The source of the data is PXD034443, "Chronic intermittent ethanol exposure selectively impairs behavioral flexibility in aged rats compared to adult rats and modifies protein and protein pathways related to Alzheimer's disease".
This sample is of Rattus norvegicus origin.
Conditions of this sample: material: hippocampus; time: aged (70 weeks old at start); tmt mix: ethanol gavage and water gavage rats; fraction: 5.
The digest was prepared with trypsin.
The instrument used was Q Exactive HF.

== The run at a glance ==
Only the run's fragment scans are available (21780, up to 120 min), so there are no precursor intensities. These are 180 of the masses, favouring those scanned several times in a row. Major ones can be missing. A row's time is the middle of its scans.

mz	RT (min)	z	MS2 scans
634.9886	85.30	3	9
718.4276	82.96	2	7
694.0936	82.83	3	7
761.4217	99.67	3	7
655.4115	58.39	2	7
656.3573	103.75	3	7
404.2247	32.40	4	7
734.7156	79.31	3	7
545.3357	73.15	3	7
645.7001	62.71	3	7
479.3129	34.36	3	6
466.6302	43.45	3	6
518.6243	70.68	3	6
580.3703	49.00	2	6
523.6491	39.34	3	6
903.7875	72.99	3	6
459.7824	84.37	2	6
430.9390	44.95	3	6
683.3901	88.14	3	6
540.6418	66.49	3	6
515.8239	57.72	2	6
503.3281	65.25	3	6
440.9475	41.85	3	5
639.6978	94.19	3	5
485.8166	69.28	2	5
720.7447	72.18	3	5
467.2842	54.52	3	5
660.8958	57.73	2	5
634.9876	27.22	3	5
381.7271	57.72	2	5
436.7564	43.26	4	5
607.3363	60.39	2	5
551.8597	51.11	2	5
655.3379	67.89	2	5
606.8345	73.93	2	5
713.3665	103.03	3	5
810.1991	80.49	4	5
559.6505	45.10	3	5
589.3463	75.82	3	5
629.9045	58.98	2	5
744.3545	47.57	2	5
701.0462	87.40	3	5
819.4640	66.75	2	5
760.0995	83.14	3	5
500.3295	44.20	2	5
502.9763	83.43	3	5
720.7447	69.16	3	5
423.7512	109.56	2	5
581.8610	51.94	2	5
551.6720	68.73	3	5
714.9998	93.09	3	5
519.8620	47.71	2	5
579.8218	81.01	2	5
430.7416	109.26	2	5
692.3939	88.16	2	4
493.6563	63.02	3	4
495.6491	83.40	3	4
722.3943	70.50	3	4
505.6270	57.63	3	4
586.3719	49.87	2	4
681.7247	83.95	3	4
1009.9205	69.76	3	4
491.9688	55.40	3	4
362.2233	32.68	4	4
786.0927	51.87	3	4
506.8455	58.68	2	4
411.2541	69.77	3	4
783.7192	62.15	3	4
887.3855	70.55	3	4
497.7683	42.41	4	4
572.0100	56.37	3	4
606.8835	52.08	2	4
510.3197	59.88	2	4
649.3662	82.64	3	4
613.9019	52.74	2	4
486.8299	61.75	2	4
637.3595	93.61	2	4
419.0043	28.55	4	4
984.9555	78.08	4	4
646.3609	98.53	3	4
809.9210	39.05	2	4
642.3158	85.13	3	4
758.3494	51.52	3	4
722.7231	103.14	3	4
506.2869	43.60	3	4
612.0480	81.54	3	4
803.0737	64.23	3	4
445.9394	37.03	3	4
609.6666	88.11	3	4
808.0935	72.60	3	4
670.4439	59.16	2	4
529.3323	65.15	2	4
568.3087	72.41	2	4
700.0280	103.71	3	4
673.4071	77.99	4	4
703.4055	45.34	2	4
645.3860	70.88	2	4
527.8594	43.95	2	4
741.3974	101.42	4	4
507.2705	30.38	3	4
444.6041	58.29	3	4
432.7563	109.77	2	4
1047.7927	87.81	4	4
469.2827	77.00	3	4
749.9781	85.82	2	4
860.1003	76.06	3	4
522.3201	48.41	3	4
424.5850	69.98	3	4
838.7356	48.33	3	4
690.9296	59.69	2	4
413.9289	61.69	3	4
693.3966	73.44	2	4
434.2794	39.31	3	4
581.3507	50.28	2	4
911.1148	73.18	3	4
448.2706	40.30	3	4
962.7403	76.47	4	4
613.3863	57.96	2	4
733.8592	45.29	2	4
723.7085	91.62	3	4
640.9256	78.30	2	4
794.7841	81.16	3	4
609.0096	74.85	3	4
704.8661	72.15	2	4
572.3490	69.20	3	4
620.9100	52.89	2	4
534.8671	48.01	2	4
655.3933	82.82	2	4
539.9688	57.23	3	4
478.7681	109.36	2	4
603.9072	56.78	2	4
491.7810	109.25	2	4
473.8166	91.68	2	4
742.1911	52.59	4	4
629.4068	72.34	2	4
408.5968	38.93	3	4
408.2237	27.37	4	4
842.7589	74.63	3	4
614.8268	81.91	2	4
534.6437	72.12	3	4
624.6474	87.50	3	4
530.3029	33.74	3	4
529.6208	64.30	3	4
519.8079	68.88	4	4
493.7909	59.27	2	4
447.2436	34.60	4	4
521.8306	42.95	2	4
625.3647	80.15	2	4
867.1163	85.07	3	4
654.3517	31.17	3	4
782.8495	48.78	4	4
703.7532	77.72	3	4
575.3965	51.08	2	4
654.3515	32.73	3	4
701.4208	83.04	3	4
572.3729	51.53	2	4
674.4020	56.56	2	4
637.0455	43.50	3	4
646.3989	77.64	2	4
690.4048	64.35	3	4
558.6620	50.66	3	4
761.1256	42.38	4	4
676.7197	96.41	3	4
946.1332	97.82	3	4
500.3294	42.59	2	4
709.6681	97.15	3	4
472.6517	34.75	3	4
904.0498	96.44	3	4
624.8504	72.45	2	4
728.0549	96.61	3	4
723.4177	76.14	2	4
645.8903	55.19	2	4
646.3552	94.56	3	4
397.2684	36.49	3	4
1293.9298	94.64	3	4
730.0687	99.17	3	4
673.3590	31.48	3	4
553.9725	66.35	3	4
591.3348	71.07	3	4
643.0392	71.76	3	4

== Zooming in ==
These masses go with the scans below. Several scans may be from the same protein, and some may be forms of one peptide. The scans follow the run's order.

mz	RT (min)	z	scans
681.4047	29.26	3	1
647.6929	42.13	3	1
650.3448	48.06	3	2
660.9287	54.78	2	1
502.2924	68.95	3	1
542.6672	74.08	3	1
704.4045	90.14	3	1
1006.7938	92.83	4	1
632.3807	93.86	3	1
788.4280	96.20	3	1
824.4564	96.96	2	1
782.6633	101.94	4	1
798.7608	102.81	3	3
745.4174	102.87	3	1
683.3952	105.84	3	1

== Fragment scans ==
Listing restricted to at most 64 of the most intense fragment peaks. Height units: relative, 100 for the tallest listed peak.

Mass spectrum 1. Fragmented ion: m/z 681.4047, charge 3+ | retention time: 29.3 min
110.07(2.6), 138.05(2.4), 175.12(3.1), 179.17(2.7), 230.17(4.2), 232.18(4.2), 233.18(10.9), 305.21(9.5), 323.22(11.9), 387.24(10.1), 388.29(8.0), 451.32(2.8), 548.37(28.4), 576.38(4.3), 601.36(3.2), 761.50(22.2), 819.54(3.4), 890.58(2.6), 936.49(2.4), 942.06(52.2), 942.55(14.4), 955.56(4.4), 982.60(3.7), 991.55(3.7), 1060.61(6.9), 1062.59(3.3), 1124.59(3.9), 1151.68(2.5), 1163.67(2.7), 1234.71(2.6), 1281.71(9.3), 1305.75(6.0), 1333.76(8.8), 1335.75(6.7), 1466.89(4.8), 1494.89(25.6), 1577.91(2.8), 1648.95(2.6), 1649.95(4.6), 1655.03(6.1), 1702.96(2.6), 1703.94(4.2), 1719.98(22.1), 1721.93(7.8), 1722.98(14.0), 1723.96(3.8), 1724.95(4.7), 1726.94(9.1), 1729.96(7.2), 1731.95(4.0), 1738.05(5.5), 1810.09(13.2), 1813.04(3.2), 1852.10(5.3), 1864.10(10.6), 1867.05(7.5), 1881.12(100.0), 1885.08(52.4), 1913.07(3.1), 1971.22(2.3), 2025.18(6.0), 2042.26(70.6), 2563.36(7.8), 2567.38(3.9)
Assignments:
305.21,tag ion
451.32,y1
548.37,y2
761.50,y4
982.60,b3
1060.61,y7
1281.71,b6
Possible peptides:
  [TMTpro]-MNK[TMTpro]PSDGRPK[TMTpro], probability 0.60
  something else, probability 0.40

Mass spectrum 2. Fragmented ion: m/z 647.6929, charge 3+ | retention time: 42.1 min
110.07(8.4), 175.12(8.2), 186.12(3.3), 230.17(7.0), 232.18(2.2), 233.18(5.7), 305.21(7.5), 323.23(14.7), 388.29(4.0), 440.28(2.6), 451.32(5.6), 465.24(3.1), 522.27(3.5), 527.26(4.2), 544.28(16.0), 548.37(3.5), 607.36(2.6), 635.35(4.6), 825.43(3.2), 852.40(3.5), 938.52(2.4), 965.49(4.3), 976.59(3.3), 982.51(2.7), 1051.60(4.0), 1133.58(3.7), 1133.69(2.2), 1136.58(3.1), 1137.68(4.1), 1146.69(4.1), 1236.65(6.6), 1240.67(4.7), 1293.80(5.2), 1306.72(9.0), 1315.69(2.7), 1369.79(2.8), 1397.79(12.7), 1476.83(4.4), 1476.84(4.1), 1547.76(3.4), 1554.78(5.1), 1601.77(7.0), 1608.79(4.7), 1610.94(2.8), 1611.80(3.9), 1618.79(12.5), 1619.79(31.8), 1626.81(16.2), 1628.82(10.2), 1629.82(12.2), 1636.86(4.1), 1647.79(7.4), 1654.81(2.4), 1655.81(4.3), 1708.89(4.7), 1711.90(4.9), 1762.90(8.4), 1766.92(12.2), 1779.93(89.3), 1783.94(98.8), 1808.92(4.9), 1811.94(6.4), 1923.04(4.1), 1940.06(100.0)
Assignments:
175.12,y1
305.21,tag ion
465.24,b1
522.27,b2
527.26,y5-NH3
544.28,y5
607.36,a3
635.35,b3
852.40,b5
965.49,b6
976.59,y6
1146.69,y8
1306.72,y9
1369.79,a7
1397.79,b7
1476.83,y11
Possible peptides:
  [TMTpro]-C[Carbamidomethyl]GIC[Carbamidomethyl]GLK[TMTpro]PTGNR, probability 0.90

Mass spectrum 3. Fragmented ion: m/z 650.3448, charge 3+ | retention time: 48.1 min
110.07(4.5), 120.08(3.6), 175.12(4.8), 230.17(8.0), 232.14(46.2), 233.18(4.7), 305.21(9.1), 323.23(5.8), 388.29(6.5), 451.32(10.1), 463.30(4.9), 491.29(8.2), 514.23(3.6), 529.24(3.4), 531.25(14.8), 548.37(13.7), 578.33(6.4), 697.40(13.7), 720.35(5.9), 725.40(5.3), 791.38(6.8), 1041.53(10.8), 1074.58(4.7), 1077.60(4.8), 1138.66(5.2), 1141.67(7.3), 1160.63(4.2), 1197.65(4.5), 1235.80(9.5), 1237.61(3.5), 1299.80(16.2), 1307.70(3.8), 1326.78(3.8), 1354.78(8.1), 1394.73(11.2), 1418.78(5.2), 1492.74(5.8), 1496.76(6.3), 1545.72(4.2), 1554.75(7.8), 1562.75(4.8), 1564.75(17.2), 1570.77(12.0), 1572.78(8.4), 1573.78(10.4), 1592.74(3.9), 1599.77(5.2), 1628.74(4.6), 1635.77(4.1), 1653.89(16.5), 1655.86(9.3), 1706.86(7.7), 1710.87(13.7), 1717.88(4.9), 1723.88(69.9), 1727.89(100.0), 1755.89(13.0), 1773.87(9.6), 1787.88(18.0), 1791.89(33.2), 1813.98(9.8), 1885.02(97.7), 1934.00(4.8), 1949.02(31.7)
Assignments:
120.08,F immonium
175.12,y1
232.14,y2
305.21,tag ion
463.30,a1
491.29,b1
514.23,y5-NH3
531.25,y5
578.33,b2
697.40,a3
725.40,b3
1077.60,y7
1160.63,y8-CH4SO
1307.70,y9-CH4SO
1354.78,b6-CH4SO
1394.73,y10-CH4SO
1418.78,b6
1653.89,b9-CH4SO
1717.88,b9
1949.02,precursor
Possible peptides:
  [TMTpro]-WSFM[Oxidation]NK[TMTpro]PSDGR, probability 0.99

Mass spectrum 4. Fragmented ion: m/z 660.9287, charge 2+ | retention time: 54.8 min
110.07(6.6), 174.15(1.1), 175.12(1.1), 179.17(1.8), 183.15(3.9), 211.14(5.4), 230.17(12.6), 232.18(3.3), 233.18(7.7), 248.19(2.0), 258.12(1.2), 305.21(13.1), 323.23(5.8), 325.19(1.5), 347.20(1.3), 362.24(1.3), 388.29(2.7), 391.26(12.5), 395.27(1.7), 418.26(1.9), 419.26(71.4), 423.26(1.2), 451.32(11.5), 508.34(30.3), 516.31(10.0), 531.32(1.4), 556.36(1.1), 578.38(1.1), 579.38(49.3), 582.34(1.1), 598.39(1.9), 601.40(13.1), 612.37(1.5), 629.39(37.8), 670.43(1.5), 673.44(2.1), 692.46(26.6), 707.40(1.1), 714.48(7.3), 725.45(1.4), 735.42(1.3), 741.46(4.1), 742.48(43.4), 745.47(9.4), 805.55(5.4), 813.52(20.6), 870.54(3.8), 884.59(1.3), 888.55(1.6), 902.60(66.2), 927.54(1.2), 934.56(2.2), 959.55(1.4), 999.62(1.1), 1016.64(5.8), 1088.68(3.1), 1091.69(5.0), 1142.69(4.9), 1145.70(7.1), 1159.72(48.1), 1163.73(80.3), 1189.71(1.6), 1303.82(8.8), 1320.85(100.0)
Assignments:
183.15,int(PL-CO)
211.14,int(PL)
305.21,tag ion
391.26,a1
395.27,int(PLIA)
419.26,b1
451.32,y1
508.34,y2
516.31,b2
579.38,y3
601.40,a3
612.37,b3-NH3
629.39,b3
692.46,y4
714.48,a4
725.45,b4-NH3
742.48,b4
805.55,y5
813.52,b5
870.54,b6
902.60,y6
1320.85,precursor
Possible peptides:
  [TMTpro]-NPLIAGK[TMTpro], probability 0.99

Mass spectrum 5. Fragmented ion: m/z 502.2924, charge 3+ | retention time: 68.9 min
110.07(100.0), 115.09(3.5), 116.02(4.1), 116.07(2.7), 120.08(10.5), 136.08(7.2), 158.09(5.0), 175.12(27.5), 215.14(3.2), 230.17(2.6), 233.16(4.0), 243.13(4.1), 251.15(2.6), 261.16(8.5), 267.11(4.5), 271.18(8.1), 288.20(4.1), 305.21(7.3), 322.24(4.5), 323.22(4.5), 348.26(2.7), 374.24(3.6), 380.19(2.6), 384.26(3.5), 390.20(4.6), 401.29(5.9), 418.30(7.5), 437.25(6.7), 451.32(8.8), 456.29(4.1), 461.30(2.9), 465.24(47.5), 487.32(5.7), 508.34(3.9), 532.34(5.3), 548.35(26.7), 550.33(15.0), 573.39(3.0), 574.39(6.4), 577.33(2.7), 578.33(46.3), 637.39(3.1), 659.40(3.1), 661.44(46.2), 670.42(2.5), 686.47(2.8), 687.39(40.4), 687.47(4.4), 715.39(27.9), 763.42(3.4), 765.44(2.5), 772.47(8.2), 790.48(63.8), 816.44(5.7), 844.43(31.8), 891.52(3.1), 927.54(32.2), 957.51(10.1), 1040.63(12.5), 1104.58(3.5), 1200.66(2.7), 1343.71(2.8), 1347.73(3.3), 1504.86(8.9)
Assignments:
110.07,H immonium
120.08,F immonium
158.09,y1-NH3
175.12,y1
215.14,int(EI-CO)
233.16,int(IF-CO)
243.13,int(EI)
251.15,int(LH)
261.16,int(IF)
267.11,int(HE)
271.18,y2-NH3
288.20,y2
305.21,tag ion
380.19,int(LHE)
384.26,y3-NH3
390.20,int(EIF)
401.29,y3
437.25,a1
465.24,b1
548.35,y4
550.33,a2
578.33,b2
661.44,y5
687.39,a3
715.39,b3
772.47,y6-H2O
790.48,y6
816.44,a4
844.43,b4
927.54,y7
957.51,b5
1040.63,y8
1104.58,b6
1504.86,precursor
Possible peptides:
  [TMTpro]-C[Carbamidomethyl]LHEIFLLR, probability 0.99

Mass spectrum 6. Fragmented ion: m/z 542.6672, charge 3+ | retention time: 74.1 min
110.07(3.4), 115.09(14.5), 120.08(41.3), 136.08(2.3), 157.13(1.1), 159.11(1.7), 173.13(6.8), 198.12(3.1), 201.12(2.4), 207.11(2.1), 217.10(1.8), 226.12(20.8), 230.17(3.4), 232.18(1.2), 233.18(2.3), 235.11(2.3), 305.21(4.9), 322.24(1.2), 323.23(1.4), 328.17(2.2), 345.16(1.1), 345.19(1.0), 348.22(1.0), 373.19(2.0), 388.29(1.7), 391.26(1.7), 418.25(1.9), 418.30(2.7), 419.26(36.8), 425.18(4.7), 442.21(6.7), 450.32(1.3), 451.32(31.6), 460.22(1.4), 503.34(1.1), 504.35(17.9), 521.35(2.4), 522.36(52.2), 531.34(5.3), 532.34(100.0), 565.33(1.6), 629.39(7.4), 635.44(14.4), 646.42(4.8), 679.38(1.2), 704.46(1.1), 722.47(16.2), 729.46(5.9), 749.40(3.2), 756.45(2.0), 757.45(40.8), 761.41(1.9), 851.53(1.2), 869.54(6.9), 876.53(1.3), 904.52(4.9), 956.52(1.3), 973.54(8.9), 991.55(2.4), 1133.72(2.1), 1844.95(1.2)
Assignments:
120.08,F immonium
173.13,int(SL-CO)
198.12,int(PQ-CO)
201.12,int(SL)
207.11,int(FS-CO)
217.10,int(FS-H2O)
226.12,int(PQ)
235.11,int(FS)
305.21,tag ion
373.19,int(PQF)
391.26,a1
419.26,b1
451.32,y1
460.22,int(PQFS)
504.35,a2
522.36,y2
532.34,b2
629.39,b3
635.44,y3
704.46,y4-H2O
722.47,y4
729.46,a4
757.45,b4
851.53,y5-H2O
869.54,y5
876.53,a5
904.52,b5
973.54,b6-H2O
991.55,b6
Possible peptides:
  [TMTpro]-NIPQFSLAK[TMTpro], probability 0.99

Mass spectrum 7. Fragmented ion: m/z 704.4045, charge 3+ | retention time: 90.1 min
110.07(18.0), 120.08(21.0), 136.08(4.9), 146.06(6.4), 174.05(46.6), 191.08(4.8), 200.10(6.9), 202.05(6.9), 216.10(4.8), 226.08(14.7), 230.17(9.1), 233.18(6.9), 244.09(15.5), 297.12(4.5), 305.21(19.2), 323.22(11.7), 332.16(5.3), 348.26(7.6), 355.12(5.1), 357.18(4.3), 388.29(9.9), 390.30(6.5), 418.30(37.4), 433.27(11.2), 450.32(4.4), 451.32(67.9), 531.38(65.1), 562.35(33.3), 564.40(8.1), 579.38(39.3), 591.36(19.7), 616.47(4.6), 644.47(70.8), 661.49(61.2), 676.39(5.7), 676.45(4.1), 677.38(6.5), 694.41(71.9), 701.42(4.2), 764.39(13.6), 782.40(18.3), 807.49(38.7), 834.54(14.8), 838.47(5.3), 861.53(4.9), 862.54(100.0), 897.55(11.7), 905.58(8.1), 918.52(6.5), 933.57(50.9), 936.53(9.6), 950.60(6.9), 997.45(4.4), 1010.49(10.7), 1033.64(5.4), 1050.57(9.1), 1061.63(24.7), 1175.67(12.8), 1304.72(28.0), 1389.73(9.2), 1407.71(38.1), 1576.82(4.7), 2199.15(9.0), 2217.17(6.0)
Assignments:
200.10,int(AQ)
216.10,int(NE-CO)
226.08,int(NE-H2O)
244.09,int(NE)
305.21,tag ion
332.16,int(LW[Dioxidation])
357.18,int(NEL)
390.30,a1
418.30,b1
451.32,y1
531.38,b2
562.35,y2-NH3
579.38,y2
616.47,a3
644.47,b3
676.39,y3-H2O
677.38,y3-NH3
694.41,y3
782.40,y10-NH3 2+
807.49,y4
834.54,a4
862.54,b4
905.58,a5
918.52,y5-H2O
933.57,b5
936.53,y5
1033.64,a6
1050.57,y6
1061.63,b6
1175.67,b7
1304.72,b8
Possible peptides:
  [TMTpro]-LLLW[Dioxidation]AQNELDQK[TMTpro], probability 0.90

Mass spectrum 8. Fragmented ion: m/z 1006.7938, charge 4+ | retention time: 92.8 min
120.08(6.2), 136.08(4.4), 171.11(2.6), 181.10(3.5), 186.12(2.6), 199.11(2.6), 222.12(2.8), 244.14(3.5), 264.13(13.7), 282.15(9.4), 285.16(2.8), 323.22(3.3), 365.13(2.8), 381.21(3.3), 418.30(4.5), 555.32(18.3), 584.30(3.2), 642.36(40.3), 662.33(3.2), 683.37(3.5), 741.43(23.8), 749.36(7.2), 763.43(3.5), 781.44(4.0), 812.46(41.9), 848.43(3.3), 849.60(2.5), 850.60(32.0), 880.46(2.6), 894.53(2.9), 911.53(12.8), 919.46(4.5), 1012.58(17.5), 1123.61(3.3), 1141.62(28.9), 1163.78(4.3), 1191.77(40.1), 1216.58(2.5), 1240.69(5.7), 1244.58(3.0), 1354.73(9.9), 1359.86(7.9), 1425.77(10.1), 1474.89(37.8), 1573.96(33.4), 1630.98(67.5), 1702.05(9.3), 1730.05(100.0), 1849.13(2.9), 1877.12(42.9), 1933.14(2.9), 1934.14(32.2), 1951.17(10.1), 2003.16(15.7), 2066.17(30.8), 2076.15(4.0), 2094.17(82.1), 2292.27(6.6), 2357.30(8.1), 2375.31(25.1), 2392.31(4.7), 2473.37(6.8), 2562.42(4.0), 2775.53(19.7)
Assignments:
120.08,F immonium
171.11,int(VA)
181.10,int(PT-H2O)
199.11,int(PT)
285.16,int(VAN)
365.13,int(FGC[Carbamidomethyl])
418.30,b1
584.30,int(PTTVAN)
662.33,y5
749.36,y6
848.43,y7
850.60,b2
919.46,y8
1163.78,a5
1191.77,b5
1359.86,b7
1474.89,b8
1573.96,b9
1630.98,b10
1702.05,a11
1730.05,b11
1849.13,a12
1877.12,b12
1934.14,b13
2066.17,a14
2076.15,b14-H2O
2094.17,b14
2292.27,b16
2375.31,b17-H2O
Possible peptides:
  [TMTpro]-LK[TMTpro]PPFPADVGVFGC[Carbamidomethyl]PTTVANVETVAVSP[Oxidation]TIC[Carbamidomethyl]R, probability 0.70
  something else, probability 0.30

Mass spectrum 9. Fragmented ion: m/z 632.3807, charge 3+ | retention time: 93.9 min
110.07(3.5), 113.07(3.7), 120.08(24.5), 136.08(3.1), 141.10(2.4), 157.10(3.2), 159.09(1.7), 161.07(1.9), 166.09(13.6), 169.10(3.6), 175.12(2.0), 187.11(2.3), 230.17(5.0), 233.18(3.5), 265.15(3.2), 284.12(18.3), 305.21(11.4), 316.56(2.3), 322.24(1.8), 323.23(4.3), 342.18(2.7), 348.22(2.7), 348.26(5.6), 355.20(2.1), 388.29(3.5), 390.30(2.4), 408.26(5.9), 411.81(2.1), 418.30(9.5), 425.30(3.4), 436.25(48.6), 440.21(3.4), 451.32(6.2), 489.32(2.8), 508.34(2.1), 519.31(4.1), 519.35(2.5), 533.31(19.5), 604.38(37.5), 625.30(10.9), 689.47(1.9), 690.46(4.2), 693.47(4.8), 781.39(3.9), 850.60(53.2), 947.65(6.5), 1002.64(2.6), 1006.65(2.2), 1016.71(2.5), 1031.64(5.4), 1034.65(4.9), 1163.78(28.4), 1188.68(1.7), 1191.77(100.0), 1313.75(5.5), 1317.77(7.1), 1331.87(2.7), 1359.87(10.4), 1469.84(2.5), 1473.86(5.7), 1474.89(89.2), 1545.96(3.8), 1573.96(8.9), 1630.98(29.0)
Assignments:
120.08,F immonium
141.10,int(PA-CO)
157.10,int(VG)
166.09,y1
169.10,int(PA)
265.15,y2
284.12,int(PAD)
305.21,tag ion
342.18,int(PPF)
390.30,a1
418.30,b1
440.21,int(PADVG)
625.30,int(PPFPAD)
850.60,b2
947.65,b3
1163.78,a5
1191.77,b5
1331.87,a7
1359.87,b7
1474.89,b8
1545.96,a9
1573.96,b9
1630.98,b10
Possible peptides:
  [TMTpro]-LK[TMTpro]PPFPADVGVF, probability 0.99

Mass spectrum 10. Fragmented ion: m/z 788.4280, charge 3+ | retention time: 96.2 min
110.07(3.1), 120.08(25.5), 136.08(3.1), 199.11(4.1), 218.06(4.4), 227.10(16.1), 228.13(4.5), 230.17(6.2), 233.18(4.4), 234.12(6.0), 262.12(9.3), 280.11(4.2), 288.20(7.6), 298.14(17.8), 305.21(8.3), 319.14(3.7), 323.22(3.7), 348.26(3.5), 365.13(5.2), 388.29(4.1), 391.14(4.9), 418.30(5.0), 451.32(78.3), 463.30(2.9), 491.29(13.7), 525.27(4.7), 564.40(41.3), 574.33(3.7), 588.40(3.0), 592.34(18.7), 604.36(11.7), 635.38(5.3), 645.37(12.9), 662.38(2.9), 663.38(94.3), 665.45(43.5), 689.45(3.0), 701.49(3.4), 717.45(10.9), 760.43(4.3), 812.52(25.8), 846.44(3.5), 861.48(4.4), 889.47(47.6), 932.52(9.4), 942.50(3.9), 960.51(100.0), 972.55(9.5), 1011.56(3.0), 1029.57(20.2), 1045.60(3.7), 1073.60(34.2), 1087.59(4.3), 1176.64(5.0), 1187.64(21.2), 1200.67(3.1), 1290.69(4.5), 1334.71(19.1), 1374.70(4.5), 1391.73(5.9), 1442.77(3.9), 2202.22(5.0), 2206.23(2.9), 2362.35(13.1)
Assignments:
120.08,F immonium
199.11,int(PE-CO)
218.06,int(GC[Carbamidomethyl])
227.10,int(PE)
228.13,int(IN)
234.12,int(NF-CO)
262.12,int(NF)
298.14,int(APE)
305.21,tag ion
319.14,int(NFG)
365.13,int(FGC[Carbamidomethyl])
451.32,y1
463.30,a1
491.29,b1
525.27,int(PEAIN)
564.40,y2
574.33,b2-H2O
592.34,b2
635.38,a3
645.37,b3-H2O
663.38,b3
665.45,y3
760.43,b4
812.52,y4
861.48,a5
889.47,b5
932.52,a6
942.50,b6-H2O
960.51,b6
972.55,y5
1011.56,y6-H2O
1029.57,y6
1045.60,a7
1073.60,b7
1176.64,y7
1187.64,b8
1290.69,y8
1334.71,b9
1374.70,b10-NH3
1391.73,b10
Possible peptides:
  [TMTpro]-WTAPEAINFGC[Carbamidomethyl]FTIK[TMTpro], probability 0.99

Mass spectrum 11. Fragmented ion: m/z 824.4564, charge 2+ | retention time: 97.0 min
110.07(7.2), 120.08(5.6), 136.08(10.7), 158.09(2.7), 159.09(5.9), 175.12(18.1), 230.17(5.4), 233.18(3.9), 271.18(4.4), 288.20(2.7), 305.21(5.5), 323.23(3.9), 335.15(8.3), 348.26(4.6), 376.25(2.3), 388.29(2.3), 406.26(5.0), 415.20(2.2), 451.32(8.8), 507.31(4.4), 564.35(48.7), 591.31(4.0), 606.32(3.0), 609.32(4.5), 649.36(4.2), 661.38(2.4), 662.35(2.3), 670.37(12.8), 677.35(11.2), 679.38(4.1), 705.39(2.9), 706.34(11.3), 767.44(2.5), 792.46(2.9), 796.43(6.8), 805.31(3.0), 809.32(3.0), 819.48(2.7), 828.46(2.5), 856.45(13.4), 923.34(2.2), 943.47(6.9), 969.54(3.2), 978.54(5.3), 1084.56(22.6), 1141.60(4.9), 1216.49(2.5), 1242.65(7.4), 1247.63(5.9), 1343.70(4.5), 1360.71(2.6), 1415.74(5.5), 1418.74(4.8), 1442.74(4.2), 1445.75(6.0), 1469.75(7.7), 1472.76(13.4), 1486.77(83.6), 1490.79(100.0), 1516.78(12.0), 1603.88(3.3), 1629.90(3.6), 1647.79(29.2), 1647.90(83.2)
Assignments:
136.08,Y immonium
158.09,y1-NH3
159.09,W immonium
175.12,y1
271.18,y2-NH3
288.20,y2
305.21,tag ion
406.26,b1
415.20,int(WID)
507.31,b2
564.35,y4
662.35,y5-NH3
670.37,b3
679.38,y5
792.46,y6
828.46,a4
856.45,b4
969.54,b5
978.54,y7
1084.56,b6
1141.60,y8
1242.65,y9
1247.63,b7
1360.71,b8
1647.90,precursor
Possible peptides:
  [TMTpro]-TTYWIDYILR, probability 0.99

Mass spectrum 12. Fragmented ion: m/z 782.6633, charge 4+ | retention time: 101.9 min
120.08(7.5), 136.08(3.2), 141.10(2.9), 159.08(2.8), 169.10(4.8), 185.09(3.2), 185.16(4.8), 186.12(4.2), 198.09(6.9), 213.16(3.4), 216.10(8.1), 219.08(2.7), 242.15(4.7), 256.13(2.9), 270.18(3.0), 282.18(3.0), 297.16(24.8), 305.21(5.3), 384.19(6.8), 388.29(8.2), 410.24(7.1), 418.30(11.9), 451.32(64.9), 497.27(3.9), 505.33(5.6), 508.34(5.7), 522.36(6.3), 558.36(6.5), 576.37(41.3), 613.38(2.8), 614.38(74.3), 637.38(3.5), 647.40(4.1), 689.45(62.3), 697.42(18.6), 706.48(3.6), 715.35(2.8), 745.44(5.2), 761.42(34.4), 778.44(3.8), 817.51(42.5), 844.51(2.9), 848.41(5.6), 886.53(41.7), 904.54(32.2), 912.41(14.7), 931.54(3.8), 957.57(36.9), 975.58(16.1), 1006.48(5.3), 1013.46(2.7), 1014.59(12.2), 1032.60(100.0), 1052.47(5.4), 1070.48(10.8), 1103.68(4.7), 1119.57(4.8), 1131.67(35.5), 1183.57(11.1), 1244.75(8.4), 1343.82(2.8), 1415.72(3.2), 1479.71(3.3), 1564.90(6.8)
Assignments:
136.08,Y immonium
141.10,int(PA-CO)
159.08,int(SA)
169.10,int(PA)
185.09,int(SP)
185.16,int(VI-CO)
198.09,int(QS-H2O)
213.16,int(VI)
216.10,int(QS)
219.08,int(SM)
242.15,int(LQ)
256.13,int(SPA)
270.18,int(GVI)
297.16,int(PAQ)
305.21,tag ion
384.19,int(SPAQ)
410.24,int(PAQL)
418.30,b1
451.32,y1
505.33,b2
558.36,b3-H2O
576.37,b3
614.38,y2
689.45,b4
697.42,y3-CH4SO
761.42,y3
817.51,b5
848.41,y4-CH4SO
886.53,b6-H2O
904.54,b6
912.41,y4
957.57,b7-H2O
975.58,b7
1006.48,y6-CH4SO
1013.46,y5
1014.59,b8-H2O
1032.60,b8
1052.47,y6-H2O
1070.48,y6
1103.68,a9
1119.57,y7-CH4SO
1131.67,b9
1183.57,y7
1244.75,b10
1343.82,b11
1415.72,y10-CH4SO
1479.71,y10
Possible peptides:
  [TMTpro]-ISALQSAGVIVSMSPAQLGTC[Trioxidation]M[Oxidation]YK[TMTpro], probability 0.90

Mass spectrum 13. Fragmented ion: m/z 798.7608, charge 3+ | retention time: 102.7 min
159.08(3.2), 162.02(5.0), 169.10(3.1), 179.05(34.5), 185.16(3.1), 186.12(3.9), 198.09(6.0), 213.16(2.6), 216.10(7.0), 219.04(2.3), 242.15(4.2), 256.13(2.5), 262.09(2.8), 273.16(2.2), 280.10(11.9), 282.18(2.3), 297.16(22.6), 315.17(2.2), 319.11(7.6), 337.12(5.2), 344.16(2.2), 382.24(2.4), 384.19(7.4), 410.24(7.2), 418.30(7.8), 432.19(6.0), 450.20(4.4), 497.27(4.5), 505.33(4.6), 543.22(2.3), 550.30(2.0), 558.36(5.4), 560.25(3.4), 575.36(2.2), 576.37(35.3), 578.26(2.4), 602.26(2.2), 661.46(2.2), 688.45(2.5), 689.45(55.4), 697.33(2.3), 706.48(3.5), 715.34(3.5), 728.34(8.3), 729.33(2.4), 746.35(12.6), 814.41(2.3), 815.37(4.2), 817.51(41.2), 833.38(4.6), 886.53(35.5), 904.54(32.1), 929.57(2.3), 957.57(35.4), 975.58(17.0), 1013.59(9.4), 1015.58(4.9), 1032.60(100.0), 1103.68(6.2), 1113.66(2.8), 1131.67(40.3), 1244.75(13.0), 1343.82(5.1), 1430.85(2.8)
Relative to scan 12, the neutral mass is about 733.36 Da lighter. Shared peaks include that scan's b4, b5, b6, b7, b8, b9, b10 and b11. Moved by the same mass: that scan's y4 to 179.05 (y1 here), y5 to 280.10 (y2 here), y6 to 337.12 (y3 here), y7 to 450.20 (y4 here), y10 to 746.35 (y7 here).
Assignments:
159.08,int(SA)
169.10,int(PA)
179.05,y1
185.16,int(VI-CO)
198.09,int(QS-H2O)
213.16,int(VI)
216.10,int(QS)
242.15,int(LQ)
256.13,int(SPA)
262.09,y2-H2O
280.10,y2
297.16,int(PAQ)
315.17,int(SAGV)
319.11,y3-H2O
337.12,y3
344.16,int(QSAG)
384.19,int(SPAQ)
410.24,int(PAQL)
418.30,b1
432.19,y4-H2O
450.20,y4
505.33,b2
558.36,b3-H2O
560.25,y5-H2O
576.37,b3
578.26,y5
661.46,a4
689.45,b4
728.34,y7-H2O
729.33,y7-NH3
746.35,y7
815.37,y8-H2O
817.51,b5
833.38,y8
886.53,b6-H2O
904.54,b6
957.57,b7-H2O
975.58,b7
1015.58,b8-NH3
1032.60,b8
1103.68,a9
1113.66,b9-H2O
1131.67,b9
1244.75,b10
1343.82,b11
1430.85,b12
Possible peptides:
  [TMTpro]-ISALQSAGVIVSMSPAQLGTC[Carbamidomethyl], probability 0.99

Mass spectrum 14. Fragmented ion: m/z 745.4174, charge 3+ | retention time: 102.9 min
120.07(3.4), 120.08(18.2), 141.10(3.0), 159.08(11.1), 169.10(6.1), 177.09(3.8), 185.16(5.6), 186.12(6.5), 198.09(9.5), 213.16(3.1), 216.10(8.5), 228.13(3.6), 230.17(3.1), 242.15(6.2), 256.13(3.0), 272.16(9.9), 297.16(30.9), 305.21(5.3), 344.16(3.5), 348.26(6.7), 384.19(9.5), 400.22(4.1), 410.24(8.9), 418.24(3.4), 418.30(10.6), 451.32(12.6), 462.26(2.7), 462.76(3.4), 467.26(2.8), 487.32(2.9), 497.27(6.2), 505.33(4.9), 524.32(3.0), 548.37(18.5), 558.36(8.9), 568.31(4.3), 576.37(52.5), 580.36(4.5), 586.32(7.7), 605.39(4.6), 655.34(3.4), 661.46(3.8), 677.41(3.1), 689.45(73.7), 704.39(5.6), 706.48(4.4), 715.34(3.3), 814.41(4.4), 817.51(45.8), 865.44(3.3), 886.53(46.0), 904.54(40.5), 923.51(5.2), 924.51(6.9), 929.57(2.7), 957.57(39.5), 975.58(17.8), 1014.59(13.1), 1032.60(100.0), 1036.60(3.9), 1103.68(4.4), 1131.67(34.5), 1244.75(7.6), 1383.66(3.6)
Against scan 13, the neutral mass is about 160.03 Da lighter. The peaks in common include scan 13's b3, b4, b5, b6, b7, b8, b9 and b10. Shifted by that mass: that scan's y2 to 120.07 (y1 here), y3 to 177.09 (y2 here), y7 to 586.32 (y6 here).
Assignments:
120.07,y1
141.10,int(PA-CO)
159.08,y2-H2O
169.10,int(PA)
177.09,y2
185.16,int(VI-CO)
198.09,int(QS-H2O)
213.16,int(VI)
216.10,int(QS)
228.13,int(AGV)
242.15,int(LQ)
256.13,int(SPA)
272.16,y3-H2O
297.16,int(PAQ)
305.21,tag ion
344.16,int(QSAG)
384.19,int(SPAQ)
400.22,y4-H2O
410.24,int(PAQL)
418.30,b1
467.26,int(PAQLG)
487.32,b2-H2O
505.33,b2
548.37,a3
558.36,b3-H2O
568.31,y6-H2O
576.37,b3
586.32,y6
655.34,y7-H2O
661.46,a4
689.45,b4
817.51,b5
886.53,b6-H2O
904.54,b6
957.57,b7-H2O
975.58,b7
1014.59,b8-H2O
1032.60,b8
1103.68,a9
1131.67,b9
1244.75,b10
Possible peptides:
  [TMTpro]-ISALQSAGVIVSMSPAQLGT, probability 0.99

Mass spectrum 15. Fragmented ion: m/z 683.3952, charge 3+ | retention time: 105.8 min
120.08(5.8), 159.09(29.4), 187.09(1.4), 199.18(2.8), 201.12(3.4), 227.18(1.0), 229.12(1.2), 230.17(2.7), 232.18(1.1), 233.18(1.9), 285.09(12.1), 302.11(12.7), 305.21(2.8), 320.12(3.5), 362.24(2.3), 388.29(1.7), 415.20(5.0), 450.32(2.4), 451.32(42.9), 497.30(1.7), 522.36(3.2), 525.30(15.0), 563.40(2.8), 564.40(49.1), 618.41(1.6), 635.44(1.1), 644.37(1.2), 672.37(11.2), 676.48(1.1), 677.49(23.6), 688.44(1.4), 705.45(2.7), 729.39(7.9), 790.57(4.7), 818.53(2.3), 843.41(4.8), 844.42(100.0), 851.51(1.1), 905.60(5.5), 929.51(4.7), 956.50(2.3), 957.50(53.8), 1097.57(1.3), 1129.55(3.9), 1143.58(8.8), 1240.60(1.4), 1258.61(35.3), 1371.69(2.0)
Assignments:
120.08,F immonium
159.09,W immonium
199.18,int(II-CO)
201.12,int(DI-CO)
227.18,int(II)
229.12,int(DI)
302.11,int(WD)
305.21,tag ion
320.12,int(FGD)
362.24,b1
415.20,int(DIW)
451.32,y1
497.30,a2
525.30,b2
564.40,y2
644.37,a3
672.37,b3
677.49,y3
729.39,b4
790.57,y4
844.42,b5
905.60,y5
929.51,a6
957.50,b6
1143.58,b7
1240.60,b8-H2O
1258.61,b8
1371.69,b9
Possible peptides:
  [TMTpro]-GYFGDIWDIILK[TMTpro], probability 0.99

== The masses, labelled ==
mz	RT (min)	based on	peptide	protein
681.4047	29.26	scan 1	[TMTpro]-MNK[TMTpro]PSDGRPK[TMTpro] (uncertain)	Ndufv1, if the peptide is right
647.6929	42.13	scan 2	[TMTpro]-C[Carbamidomethyl]GIC[Carbamidomethyl]GLK[TMTpro]PTGNR	Faah
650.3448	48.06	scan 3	[TMTpro]-WSFM[Oxidation]NK[TMTpro]PSDGR	Ndufv1
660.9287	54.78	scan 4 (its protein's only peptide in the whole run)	[TMTpro]-NPLIAGK[TMTpro]	Snrpd2 (rests on one peptide)
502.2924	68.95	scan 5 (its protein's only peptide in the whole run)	[TMTpro]-C[Carbamidomethyl]LHEIFLLR	Agps (rests on one peptide)
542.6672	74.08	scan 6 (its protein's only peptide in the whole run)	[TMTpro]-NIPQFSLAK[TMTpro]	Afg1l (rests on one peptide)
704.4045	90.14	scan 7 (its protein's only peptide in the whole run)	[TMTpro]-LLLW[Dioxidation]AQNELDQK[TMTpro]	Gid8 (rests on one peptide)
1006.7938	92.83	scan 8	[TMTpro]-LK[TMTpro]PPFPADVGVFGC[Carbamidomethyl]PTTVANVETVAVSP[Oxidation]TIC[Carbamidomethyl]R (uncertain)	Ndufv1, if the peptide is right
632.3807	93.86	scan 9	[TMTpro]-LK[TMTpro]PPFPADVGVF	Ndufv1
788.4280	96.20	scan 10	[TMTpro]-WTAPEAINFGC[Carbamidomethyl]FTIK[TMTpro]	Lyn
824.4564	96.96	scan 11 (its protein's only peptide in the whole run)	[TMTpro]-TTYWIDYILR	Ugt8 (rests on one peptide)
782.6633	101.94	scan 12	[TMTpro]-ISALQSAGVIVSMSPAQLGTC[Trioxidation]M[Oxidation]YK[TMTpro]	Suclg1
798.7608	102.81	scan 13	[TMTpro]-ISALQSAGVIVSMSPAQLGTC[Carbamidomethyl]	Suclg1
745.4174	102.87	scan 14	[TMTpro]-ISALQSAGVIVSMSPAQLGT	Suclg1
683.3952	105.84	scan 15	[TMTpro]-GYFGDIWDIILK[TMTpro]	Faah

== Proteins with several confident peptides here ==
- Scans 2 and 15: 2 peptides of Fatty-acid amide hydrolase 1 (Faah, P97612). These scans cover residues 249-260 and 525-536 of its 579 residues.
- Scans 3 and 9: 2 peptides of NADH dehydrogenase [ubiquinone] flavoprotein 1, mitochondrial (Ndufv1, A0A8I6ALF5). These scans cover residues 99-109 and 225-236 of its 464 residues. Scans 1 and 8 may belong here too.
- Scans 12, 13 and 14: 3 peptides of Succinate--CoA ligase [ADP/GDP-forming] subunit alpha, mitochondrial (Suclg1, P13086). These scans cover residues 315-338 of its 346 residues.